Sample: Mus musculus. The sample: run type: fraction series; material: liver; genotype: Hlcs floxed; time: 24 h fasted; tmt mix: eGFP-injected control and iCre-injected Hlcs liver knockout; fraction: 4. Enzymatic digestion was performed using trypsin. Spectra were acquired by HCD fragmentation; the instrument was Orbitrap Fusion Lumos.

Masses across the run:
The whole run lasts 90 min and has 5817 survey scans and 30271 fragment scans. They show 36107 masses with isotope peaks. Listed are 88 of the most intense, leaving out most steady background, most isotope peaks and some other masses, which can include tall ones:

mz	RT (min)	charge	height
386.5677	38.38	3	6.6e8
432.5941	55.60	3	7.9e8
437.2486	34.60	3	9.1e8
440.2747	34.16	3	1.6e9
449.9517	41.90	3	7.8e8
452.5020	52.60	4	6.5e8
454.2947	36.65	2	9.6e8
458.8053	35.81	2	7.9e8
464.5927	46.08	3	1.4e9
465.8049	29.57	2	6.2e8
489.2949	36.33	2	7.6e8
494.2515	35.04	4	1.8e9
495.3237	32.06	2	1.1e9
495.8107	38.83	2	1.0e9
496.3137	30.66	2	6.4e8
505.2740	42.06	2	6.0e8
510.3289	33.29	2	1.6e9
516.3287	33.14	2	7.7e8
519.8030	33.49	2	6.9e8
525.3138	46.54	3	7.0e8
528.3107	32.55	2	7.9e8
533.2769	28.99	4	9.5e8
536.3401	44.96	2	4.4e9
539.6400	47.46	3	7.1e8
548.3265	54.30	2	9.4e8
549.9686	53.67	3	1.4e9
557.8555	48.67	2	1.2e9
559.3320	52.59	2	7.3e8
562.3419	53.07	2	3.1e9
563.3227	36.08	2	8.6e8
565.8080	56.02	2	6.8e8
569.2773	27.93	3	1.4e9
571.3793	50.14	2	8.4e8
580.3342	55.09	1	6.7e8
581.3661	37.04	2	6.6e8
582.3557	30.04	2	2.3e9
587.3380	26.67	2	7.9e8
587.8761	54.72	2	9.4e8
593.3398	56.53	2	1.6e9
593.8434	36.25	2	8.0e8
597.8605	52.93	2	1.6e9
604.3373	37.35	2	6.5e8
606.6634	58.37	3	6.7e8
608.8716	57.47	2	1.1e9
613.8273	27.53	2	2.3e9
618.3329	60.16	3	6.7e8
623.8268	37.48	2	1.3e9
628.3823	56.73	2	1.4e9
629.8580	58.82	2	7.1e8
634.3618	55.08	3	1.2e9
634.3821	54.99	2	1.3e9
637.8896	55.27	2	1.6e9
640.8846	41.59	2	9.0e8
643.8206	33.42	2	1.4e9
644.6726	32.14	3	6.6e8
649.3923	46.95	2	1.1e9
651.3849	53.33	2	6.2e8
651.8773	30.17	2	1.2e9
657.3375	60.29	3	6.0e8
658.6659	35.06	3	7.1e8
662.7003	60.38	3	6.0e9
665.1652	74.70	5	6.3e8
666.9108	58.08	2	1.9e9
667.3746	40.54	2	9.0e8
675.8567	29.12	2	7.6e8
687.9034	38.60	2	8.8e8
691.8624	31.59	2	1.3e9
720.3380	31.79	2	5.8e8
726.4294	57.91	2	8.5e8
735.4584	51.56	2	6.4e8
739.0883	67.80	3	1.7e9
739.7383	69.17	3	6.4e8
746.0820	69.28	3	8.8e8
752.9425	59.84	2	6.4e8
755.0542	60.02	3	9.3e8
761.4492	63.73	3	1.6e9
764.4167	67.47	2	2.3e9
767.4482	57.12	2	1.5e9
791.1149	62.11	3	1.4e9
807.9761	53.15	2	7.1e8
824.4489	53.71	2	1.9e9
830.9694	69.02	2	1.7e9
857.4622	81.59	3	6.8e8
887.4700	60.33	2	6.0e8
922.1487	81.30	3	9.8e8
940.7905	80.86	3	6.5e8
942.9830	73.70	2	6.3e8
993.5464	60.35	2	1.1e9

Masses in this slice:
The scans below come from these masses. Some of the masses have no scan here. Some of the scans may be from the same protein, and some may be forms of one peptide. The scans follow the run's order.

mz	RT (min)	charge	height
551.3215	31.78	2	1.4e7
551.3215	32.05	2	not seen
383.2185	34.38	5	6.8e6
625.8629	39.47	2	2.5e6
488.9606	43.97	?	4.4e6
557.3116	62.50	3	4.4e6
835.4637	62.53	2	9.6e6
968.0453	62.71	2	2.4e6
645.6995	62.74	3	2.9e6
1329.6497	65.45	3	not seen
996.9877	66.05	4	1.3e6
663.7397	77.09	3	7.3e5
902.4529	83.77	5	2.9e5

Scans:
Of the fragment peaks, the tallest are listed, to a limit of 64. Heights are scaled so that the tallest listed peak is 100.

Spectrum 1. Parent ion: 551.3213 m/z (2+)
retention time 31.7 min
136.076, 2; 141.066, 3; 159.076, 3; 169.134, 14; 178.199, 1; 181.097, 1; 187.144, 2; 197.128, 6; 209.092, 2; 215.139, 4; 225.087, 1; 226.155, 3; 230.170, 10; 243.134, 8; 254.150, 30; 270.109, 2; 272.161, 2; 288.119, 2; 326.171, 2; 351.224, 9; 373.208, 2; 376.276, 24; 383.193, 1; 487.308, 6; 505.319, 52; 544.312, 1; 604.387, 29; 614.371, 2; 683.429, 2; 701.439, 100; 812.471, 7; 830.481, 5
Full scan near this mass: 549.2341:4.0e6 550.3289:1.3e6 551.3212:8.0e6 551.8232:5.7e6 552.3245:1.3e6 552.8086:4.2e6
Explained peaks: 376.276 (y1 +K[+229.1629]), 505.319 (y2 +E), 604.387 (y3 +V), 701.439 (y4 +P), 351.224 (y4^2+), 830.481 (y5 +E), 159.076 (b2 +GT), 272.161 (b3 +L), 487.308 (y2-H2O), 683.429 (y4-H2O), 812.471 (y5-H2O), 141.066 (b2-H2O), 254.150 (b3-H2O), 383.193 (b4-H2O), 169.134 (int. PV-CO), 187.144 (int. TL-CO), 197.128 (int. PV), 215.139 (int. TL), 243.134 (int. LE), 326.171 (int. EPV), 230.170 (cleaved tag)
Candidate peptides:
- GTLEPVEK[+229.1629] (very high)
From: Heat shock-related 70 kDa protein 2 (Hspa2, P17156) (or a close relative)

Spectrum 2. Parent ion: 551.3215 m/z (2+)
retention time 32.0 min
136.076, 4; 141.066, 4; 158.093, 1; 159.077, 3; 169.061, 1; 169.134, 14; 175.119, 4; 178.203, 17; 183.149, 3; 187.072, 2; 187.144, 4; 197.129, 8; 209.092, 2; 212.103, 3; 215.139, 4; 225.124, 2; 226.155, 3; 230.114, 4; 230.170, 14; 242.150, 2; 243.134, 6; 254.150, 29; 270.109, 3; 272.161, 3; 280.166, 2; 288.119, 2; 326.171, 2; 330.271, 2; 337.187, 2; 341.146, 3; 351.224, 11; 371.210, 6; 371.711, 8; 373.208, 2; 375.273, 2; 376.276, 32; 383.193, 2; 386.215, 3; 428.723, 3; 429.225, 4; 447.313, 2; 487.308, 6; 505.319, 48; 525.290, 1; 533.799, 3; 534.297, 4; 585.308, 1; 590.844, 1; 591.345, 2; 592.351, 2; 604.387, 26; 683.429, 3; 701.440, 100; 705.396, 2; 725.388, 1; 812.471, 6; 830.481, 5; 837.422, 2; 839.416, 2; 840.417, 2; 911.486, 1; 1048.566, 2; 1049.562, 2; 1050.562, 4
Same precursor as scan 1 and at about the same time. Shared peaks include scan 1's b2, b3, y1, y2, y3, y4, y4^2+ and y5.
Explained peaks: 376.276 (y1 +K[+229.1629]), 505.319 (y2 +E), 604.387 (y3 +V), 701.440 (y4 +P), 351.224 (y4^2+), 830.481 (y5 +E), 159.077 (b2 +GT), 272.161 (b3 +L), 487.308 (y2-H2O), 683.429 (y4-H2O), 812.471 (y5-H2O), 141.066 (b2-H2O), 254.150 (b3-H2O), 383.193 (b4-H2O), 169.134 (int. PV-CO), 187.144 (int. TL-CO), 197.129 (int. PV), 215.139 (int. TL), 225.124 (int. LE-H2O), 243.134 (int. LE), 326.171 (int. EPV), 230.170 (cleaved tag)
Candidate peptides:
- GTLEPVEK[+229.1629] (very high)
From: Heat shock-related 70 kDa protein 2 (Hspa2, P17156) (or a close relative)

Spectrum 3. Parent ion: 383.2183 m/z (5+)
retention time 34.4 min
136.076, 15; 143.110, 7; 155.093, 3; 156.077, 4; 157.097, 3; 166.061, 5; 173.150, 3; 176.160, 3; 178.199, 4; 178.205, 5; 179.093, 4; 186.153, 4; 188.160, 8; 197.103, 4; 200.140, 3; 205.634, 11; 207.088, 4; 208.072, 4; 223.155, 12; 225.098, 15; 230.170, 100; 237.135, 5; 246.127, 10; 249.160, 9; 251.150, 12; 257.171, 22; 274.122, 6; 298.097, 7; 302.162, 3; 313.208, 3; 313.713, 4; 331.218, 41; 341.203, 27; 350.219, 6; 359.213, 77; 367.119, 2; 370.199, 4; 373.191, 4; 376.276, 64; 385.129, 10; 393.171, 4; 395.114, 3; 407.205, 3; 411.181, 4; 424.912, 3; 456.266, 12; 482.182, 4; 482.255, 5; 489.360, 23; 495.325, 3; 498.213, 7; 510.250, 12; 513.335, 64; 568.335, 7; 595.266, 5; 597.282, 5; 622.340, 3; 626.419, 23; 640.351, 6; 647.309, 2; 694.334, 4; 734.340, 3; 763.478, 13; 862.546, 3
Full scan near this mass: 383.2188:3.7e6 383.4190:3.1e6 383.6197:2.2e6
Explained peaks: 376.276 (y1 +K[+229.1629]), 513.335 (y2 +H), 257.171 (y2^2+), 626.419 (y3 +L), 313.713 (y3^2+), 763.478 (y4 +H), 862.546 (y5 +V), 568.335 (y7^2+ +C[+57.0215]L), 424.912 (y8^3+ +H), 359.213 (b1 +[+229.1629]-E), 456.266 (b2 +P), 640.351 (b4 +PS), 495.325 (y2-H2O), 622.340 (b4-H2O), 331.218 (a1), 197.103 (int. SH-CO), 207.088 (int. SH-H2O), 223.155 (int. HL-CO), 225.098 (int. SH), 237.135 (int. VH), 246.127 (int. C[+57.0215]L-CO), 251.150 (int. HL), 274.122 (int. C[+57.0215]L), 298.097 (int. HC[+57.0215]), 350.219 (int. LVH), 367.119 (int. SHC[+57.0215]-H2O), 373.191 (int. C[+57.0215]LV), 385.129 (int. SHC[+57.0215]), 411.181 (int. HC[+57.0215]L), 482.182 (int. PSHC[+57.0215]), 498.213 (int. SHC[+57.0215]L), 510.250 (int. HC[+57.0215]LV), 595.266 (int. PSHC[+57.0215]L), 694.334 (int. PSHC[+57.0215]LV), 230.170 (cleaved tag)
Candidate peptides:
- [+229.1629]-EPPSHC[+57.0215]LVHLHK[+229.1629] (very high)
From: Protoporphyrinogen oxidase (Ppox, P51175)

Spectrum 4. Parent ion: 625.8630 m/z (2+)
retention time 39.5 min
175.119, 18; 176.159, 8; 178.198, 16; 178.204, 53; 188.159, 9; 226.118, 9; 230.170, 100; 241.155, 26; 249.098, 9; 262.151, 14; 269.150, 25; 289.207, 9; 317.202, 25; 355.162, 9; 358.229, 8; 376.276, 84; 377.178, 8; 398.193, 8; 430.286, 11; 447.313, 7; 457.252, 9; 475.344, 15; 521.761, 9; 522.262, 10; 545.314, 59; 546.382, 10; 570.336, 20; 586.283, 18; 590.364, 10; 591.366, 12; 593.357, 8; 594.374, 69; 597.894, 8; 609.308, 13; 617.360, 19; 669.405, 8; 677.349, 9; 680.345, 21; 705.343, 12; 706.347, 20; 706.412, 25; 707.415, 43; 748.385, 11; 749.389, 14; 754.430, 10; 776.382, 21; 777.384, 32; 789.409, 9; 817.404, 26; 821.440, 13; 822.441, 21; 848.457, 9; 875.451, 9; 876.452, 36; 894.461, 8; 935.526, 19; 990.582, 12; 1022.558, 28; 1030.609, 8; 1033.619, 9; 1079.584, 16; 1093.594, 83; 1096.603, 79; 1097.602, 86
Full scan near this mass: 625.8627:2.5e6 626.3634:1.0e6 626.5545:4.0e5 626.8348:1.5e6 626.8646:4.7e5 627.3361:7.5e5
Explained peaks: 376.276 (y1 +K[+229.1629]), 475.344 (y2 +V), 546.382 (y3 +A), 706.412 (y4 +C[+57.0215]), 821.440 (y5 +D), 317.202 (b1 +[+229.1629]-S), 430.286 (b2 +L), 545.314 (b3 +D), 705.343 (b4 +C[+57.0215]), 776.382 (b5 +A), 875.451 (b6 +V), 289.207 (a1), 677.349 (a4), 748.385 (a5), 230.170 (cleaved tag)
Candidate peptides:
- [+229.1629]-SLDC[+57.0215]AVK[+229.1629] (very high)
From: Short-chain specific acyl-CoA dehydrogenase, mitochondrial (Acads, Q07417)

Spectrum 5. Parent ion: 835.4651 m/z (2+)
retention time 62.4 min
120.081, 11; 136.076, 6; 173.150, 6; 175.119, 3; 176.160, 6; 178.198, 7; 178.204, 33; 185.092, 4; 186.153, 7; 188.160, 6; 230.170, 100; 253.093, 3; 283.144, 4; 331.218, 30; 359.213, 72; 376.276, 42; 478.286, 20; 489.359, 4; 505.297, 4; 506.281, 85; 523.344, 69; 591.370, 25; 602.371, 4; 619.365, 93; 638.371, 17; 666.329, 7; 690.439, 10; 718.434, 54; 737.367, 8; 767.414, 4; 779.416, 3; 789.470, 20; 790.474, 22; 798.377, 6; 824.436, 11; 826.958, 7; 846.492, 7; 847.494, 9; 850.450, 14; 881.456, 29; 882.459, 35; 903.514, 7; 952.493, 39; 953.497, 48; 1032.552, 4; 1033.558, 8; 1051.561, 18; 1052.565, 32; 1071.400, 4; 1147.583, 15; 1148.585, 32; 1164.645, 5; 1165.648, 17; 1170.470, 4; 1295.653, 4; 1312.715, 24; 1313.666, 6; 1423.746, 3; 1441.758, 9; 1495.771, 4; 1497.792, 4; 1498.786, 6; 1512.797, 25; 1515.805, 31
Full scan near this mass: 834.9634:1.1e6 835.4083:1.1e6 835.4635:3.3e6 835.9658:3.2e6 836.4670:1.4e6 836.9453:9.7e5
Explained peaks: 376.276 (y1 +K[+229.1629]), 523.344 (y2 +F), 638.371 (y3 +D), 767.414 (y4 +E), 824.436 (y5 +G), 881.456 (y6 +G), 952.493 (y7 +A), 1051.561 (y8 +V), 1164.645 (y9 +L), 359.213 (b1 +[+229.1629]-E), 506.281 (b2 +F), 619.365 (b3 +L), 718.434 (b4 +V), 789.470 (b5 +A), 846.492 (b6 +G), 903.514 (b7 +G), 1032.552 (b8 +E), 1147.583 (b9 +D), 1033.558 (y8-H2O), 331.218 (a1), 478.286 (a2), 591.370 (a3), 690.439 (a4), 826.958 (precursor-NH3^2+), 120.081 (imm F), 230.170 (cleaved tag)
Candidate peptides:
- [+229.1629]-EFLVAGGEDFK[+229.1629] (very high)
From: Serine-threonine kinase receptor-associated protein (Strap, Q9Z1Z2)

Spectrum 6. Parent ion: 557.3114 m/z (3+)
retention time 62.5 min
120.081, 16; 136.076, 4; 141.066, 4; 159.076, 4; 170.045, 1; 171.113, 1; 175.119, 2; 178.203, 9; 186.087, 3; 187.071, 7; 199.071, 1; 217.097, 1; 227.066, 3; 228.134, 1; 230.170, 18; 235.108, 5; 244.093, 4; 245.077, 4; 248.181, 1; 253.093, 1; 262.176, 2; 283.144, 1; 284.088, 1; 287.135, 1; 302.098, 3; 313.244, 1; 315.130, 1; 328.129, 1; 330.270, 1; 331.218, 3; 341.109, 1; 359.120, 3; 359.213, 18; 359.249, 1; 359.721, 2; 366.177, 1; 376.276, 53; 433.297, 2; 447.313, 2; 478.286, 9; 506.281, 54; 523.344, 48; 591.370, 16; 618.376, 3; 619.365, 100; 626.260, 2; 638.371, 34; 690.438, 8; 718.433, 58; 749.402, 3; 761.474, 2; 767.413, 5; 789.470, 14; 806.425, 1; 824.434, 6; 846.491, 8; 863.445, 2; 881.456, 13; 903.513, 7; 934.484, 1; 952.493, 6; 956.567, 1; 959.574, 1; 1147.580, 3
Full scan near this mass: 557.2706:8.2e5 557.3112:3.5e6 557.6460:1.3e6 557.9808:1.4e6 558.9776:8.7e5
The same neutral mass as scan 5, in a different charge state and at about the same time. Shared peaks include that scan's b9, y1, y2, y3, y4, y5, y6 and y7.
Explained peaks: 376.276 (y1 +K[+229.1629]), 523.344 (y2 +F), 262.176 (y2^2+), 638.371 (y3 +D), 767.413 (y4 +E), 824.434 (y5 +G), 881.456 (y6 +G), 952.493 (y7 +A), 359.213 (b1 +[+229.1629]-E), 506.281 (b2 +F), 619.365 (b3 +L), 718.433 (b4 +V), 789.470 (b5 +A), 846.491 (b6 +G), 903.513 (b7 +G), 1147.580 (b9 +ED), 359.249 (y1-NH3), 749.402 (y4-H2O), 806.425 (y5-H2O), 863.445 (y6-H2O), 934.484 (y7-H2O), 331.218 (a1), 478.286 (a2), 591.370 (a3), 690.438 (a4), 761.474 (a5), 159.076 (int. GE-CO), 171.113 (int. VA), 186.087 (int. AGG), 187.071 (int. GE), 227.066 (int. ED-H2O), 228.134 (int. VAG), 244.093 (int. GGE), 245.077 (int. ED), 284.088 (int. GED-H2O), 302.098 (int. GED), 315.130 (int. AGGE), 359.120 (int. GGED), 120.081 (imm F), 230.170 (cleaved tag)
Candidate peptides:
- [+229.1629]-EFLVAGGEDFK[+229.1629] (very high)
From: Serine-threonine kinase receptor-associated protein (Strap, Q9Z1Z2)

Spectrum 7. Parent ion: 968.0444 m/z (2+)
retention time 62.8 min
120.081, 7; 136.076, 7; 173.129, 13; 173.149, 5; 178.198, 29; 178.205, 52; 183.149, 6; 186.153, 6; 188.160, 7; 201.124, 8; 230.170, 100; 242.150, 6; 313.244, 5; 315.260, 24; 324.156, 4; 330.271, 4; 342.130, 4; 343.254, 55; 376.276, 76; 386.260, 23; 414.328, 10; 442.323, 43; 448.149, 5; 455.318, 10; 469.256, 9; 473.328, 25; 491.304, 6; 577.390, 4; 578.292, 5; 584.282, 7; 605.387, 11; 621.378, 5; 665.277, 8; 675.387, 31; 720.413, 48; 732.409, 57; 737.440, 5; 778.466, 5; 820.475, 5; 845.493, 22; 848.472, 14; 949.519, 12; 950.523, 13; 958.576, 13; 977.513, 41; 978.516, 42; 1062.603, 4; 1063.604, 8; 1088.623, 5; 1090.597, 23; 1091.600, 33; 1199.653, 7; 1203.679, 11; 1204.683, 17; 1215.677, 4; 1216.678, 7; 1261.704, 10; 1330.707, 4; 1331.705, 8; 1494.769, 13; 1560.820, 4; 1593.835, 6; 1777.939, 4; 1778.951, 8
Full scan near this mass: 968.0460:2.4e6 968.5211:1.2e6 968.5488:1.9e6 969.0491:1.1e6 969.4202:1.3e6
Explained peaks: 376.276 (y1 +K[+229.1629]), 491.304 (y2 +D), 675.387 (y4 +PS), 732.409 (y5 +G), 845.493 (y6 +L), 958.576 (y7 +L), 1215.677 (y9 +QE), 1330.707 (y10 +D), 343.254 (b1 +[+229.1629]-L), 442.323 (b2 +V), 605.387 (b3 +Y), 720.413 (b4 +D), 848.472 (b5 +Q), 977.513 (b6 +E), 1090.597 (b7 +L), 1203.679 (b8 +L), 315.260 (a1), 414.328 (a2), 577.390 (a3), 820.475 (a5), 949.519 (a6), 1062.603 (a7), 136.076 (imm Y), 230.170 (cleaved tag), 950.523 (a6 13C), 978.516 (b6 13C)
Candidate peptides:
- [+229.1629]-LVYDQELLGPSDK[+229.1629] (very high)
From: MICOS complex subunit MIC13 (Micos13, Q8R404)

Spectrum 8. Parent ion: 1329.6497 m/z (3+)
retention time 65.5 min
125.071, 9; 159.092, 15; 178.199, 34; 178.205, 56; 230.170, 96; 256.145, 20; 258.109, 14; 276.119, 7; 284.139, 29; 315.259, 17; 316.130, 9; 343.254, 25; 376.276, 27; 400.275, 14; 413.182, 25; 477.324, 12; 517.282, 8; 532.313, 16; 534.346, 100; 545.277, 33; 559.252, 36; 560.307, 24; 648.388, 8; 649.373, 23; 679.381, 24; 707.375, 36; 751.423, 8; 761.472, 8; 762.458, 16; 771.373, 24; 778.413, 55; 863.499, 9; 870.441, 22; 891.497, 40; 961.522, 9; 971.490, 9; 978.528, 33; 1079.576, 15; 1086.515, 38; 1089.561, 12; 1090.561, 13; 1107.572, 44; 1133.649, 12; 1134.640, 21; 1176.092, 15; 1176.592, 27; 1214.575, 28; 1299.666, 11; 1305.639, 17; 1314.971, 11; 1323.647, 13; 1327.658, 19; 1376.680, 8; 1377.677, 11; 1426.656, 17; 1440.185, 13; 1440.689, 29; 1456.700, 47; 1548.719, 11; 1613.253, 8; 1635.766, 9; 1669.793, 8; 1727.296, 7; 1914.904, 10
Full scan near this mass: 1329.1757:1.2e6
Explained peaks: 376.276 (y1 +K[+229.1629]), 477.324 (y2 +T), 534.346 (y3 +G), 649.373 (y4 +N[+0.9840]), 762.458 (y5 +L), 1134.640 (y8 +SWV), 1176.092 (y21^2+), 1305.639 (y24^2+ +GSD), 343.254 (b1 +[+229.1629]-I), 400.275 (b2 +G), 560.307 (b3 +C[+57.0215]), 707.375 (b4 +F), 778.413 (b5 +A), 891.497 (b6 +L), 978.528 (b7 +S), 1107.572 (b8 +E), 1089.561 (b8-H2O), 315.259 (a1), 532.313 (a3), 679.381 (a4), 863.499 (a6), 1079.576 (a8), 159.092 (imm W), 230.170 (cleaved tag), 1090.561 (b8-H2O 13C), 1176.592 (y21^2+ 13C)
Candidate peptides:
- [+229.1629]-IGC[+57.0215]FALSEPGNGSDAGAASTTAREEGDSWVLN[+0.9840]GTK[+229.1629] as its M+2 isotope (moderate)
- [+229.1629]-IGC[+57.0215]FALSEPGN[+0.9840]GSDAGAASTTAREEGDSWVLNGTK[+229.1629] as its M+2 isotope (very low)
From: Short-chain specific acyl-CoA dehydrogenase, mitochondrial (Acads, Q07417)

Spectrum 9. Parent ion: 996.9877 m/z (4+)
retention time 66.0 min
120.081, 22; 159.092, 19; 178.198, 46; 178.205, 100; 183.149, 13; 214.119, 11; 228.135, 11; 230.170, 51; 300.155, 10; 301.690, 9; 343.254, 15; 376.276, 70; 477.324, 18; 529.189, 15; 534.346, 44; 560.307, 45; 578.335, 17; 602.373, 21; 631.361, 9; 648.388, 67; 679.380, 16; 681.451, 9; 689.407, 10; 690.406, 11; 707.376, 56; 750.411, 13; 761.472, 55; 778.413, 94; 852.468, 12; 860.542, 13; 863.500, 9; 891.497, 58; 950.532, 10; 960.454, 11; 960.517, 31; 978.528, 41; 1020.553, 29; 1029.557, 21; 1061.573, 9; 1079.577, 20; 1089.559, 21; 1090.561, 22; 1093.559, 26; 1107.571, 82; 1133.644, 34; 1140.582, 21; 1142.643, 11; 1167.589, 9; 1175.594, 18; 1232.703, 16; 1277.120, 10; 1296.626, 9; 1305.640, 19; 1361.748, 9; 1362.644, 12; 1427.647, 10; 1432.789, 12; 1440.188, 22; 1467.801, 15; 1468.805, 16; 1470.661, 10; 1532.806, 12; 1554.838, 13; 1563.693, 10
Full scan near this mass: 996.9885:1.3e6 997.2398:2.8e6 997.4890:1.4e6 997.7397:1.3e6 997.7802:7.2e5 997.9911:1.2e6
Explained peaks: 376.276 (y1 +K[+229.1629]), 477.324 (y2 +T), 534.346 (y3 +G), 648.388 (y4 +N), 761.472 (y5 +L), 860.542 (y6 +V), 1133.644 (y8 +SW), 1175.594 (y21^2+), 1362.644 (y25^2+), 343.254 (b1 +[+229.1629]-I), 560.307 (b3 +GC[+57.0215]), 707.376 (b4 +F), 778.413 (b5 +A), 891.497 (b6 +L), 978.528 (b7 +S), 1107.571 (b8 +E), 631.361 (y4-NH3), 1296.626 (y24-NH3^2+), 960.517 (b7-H2O), 1089.559 (b8-H2O), 679.380 (a4), 863.500 (a6), 950.532 (a7), 1079.577 (a8), 228.135 (int. LN), 529.189 (int. PGN[+0.9840]GSD), 120.081 (imm F), 159.092 (imm W), 230.170 (cleaved tag), 1090.561 (b8-H2O 13C)
Candidate peptides:
- [+229.1629]-IGC[+57.0215]FALSEPGN[+0.9840]GSDAGAASTTAREEGDSWVLNGTK[+229.1629] (low)
From: Short-chain specific acyl-CoA dehydrogenase, mitochondrial (Acads, Q07417), if the peptide is right

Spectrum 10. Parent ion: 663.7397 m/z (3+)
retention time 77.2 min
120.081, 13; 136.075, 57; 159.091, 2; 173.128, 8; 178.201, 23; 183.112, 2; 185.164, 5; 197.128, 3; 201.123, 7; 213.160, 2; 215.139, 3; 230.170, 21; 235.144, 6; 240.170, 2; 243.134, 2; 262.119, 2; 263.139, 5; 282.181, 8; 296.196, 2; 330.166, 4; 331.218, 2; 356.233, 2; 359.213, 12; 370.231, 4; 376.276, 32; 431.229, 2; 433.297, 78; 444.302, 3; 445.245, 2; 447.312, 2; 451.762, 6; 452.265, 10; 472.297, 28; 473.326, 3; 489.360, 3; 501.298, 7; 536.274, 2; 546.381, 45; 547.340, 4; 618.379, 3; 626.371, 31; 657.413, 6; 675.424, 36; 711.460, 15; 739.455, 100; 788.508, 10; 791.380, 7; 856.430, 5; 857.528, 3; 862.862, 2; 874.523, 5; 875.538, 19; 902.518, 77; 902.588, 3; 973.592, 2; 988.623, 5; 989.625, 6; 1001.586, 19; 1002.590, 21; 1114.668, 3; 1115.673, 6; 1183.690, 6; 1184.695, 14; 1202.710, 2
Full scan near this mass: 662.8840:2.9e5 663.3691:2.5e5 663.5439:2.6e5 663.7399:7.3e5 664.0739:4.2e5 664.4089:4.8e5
Explained peaks: 376.276 (y1 +K[+229.1629]), 433.297 (y2 +G), 546.381 (y3 +I), 675.424 (y4 +E), 788.508 (y5 +L), 875.538 (y6 +S), 988.623 (y7 +L), 359.213 (b1 +[+229.1629]-E), 472.297 (b2 +I), 626.371 (b4 +PG), 739.455 (b5 +I), 902.518 (b6 +Y), 1001.586 (b7 +V), 1114.668 (b8 +L), 657.413 (y4-H2O), 857.528 (y6-H2O), 1183.690 (b9-H2O), 331.218 (a1), 444.302 (a2), 711.460 (a5), 874.523 (a6), 973.592 (a7), 173.128 (int. LS-CO), 183.112 (int. LS-H2O), 185.164 (int. VL-CO), 201.123 (int. LS), 213.160 (int. VL), 215.139 (int. LE-CO), 235.144 (int. YV-CO), 243.134 (int. LE), 263.139 (int. YV), 330.166 (int. SLE), 431.229 (int. PGIY), 136.075 (imm Y), 230.170 (cleaved tag), 989.625 (y7 13C), 1002.590 (b7 13C)
Candidate peptides:
- [+229.1629]-EIPGIYVLSLEIGK[+229.1629] (very high)
From: Palmitoyl-protein thioesterase 1 (Ppt1, O88531)

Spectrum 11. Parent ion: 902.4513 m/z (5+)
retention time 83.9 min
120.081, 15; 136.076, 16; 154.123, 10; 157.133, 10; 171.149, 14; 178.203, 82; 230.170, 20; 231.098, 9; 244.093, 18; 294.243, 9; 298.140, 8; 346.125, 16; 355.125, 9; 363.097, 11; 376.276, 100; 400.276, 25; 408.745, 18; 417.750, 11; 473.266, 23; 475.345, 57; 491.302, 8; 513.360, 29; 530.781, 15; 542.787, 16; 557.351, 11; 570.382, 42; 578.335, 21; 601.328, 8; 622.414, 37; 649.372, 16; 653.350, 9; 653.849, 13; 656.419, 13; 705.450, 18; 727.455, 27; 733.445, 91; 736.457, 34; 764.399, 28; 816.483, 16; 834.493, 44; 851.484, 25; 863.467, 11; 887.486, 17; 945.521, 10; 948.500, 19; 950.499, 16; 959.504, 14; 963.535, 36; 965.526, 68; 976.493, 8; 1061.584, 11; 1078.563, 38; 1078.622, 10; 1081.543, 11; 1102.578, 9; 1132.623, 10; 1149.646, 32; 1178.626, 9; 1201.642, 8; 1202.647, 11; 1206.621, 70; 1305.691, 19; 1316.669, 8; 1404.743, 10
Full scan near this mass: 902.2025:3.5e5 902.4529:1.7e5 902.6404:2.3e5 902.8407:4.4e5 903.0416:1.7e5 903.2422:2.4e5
Explained peaks: none made
Candidate peptides: no confident match
Part of the spectrum fits: [+229.1629]-GILGYTEDQVVSC[+57.0215]DFNSNSHSSTFDAGAGIALNDNFVK[+229.1629] (5+, m/z 902.44): 376.276 (y1), 400.276 (b2), 475.345 (y2), 513.360 (b3), 570.382 (b4), 622.414 (y3), 733.445 (b5), 736.457 (y4), 834.493 (b6), 851.484 (y5), 963.535 (b7), 965.526 (y6), 1078.563 (b8), 1149.646 (y8), 1206.621 (b9), 1305.691 (b10)

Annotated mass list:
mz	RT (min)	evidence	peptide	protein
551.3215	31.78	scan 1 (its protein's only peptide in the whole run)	GTLEPVEK[+229.1629]	Hspa2 (or a close relative) (rests on one peptide)
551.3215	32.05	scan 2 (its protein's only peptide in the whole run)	GTLEPVEK[+229.1629]	Hspa2 (or a close relative) (rests on one peptide)
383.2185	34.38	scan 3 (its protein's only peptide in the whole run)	[+229.1629]-EPPSHC[+57.0215]LVHLHK[+229.1629]	Ppox (rests on one peptide)
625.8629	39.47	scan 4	[+229.1629]-SLDC[+57.0215]AVK[+229.1629]	Acads
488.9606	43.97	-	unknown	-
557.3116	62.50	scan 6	[+229.1629]-EFLVAGGEDFK[+229.1629]	Strap
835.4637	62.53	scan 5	[+229.1629]-EFLVAGGEDFK[+229.1629]	Strap
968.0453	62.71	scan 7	[+229.1629]-LVYDQELLGPSDK[+229.1629]	Micos13
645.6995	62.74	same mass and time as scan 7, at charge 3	[+229.1629]-LVYDQELLGPSDK[+229.1629]	Micos13
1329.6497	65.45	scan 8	[+229.1629]-IGC[+57.0215]FALSEPGNGSDAGAASTTAREEGDSWVLN[+0.9840]GTK[+229.1629] as its M+2 isotope (uncertain)	Acads
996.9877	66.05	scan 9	[+229.1629]-IGC[+57.0215]FALSEPGN[+0.9840]GSDAGAASTTAREEGDSWVLNGTK[+229.1629] (uncertain)	Acads, if the peptide is right
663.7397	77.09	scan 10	[+229.1629]-EIPGIYVLSLEIGK[+229.1629]	Ppt1
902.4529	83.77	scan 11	unknown	-

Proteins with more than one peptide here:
- Scans 4 and 8: 2 peptides of Short-chain specific acyl-CoA dehydrogenase, mitochondrial (Acads, Q07417). These scans cover residues 149-183 and 286-292 of its 412 residues. Scan 9 may belong here too.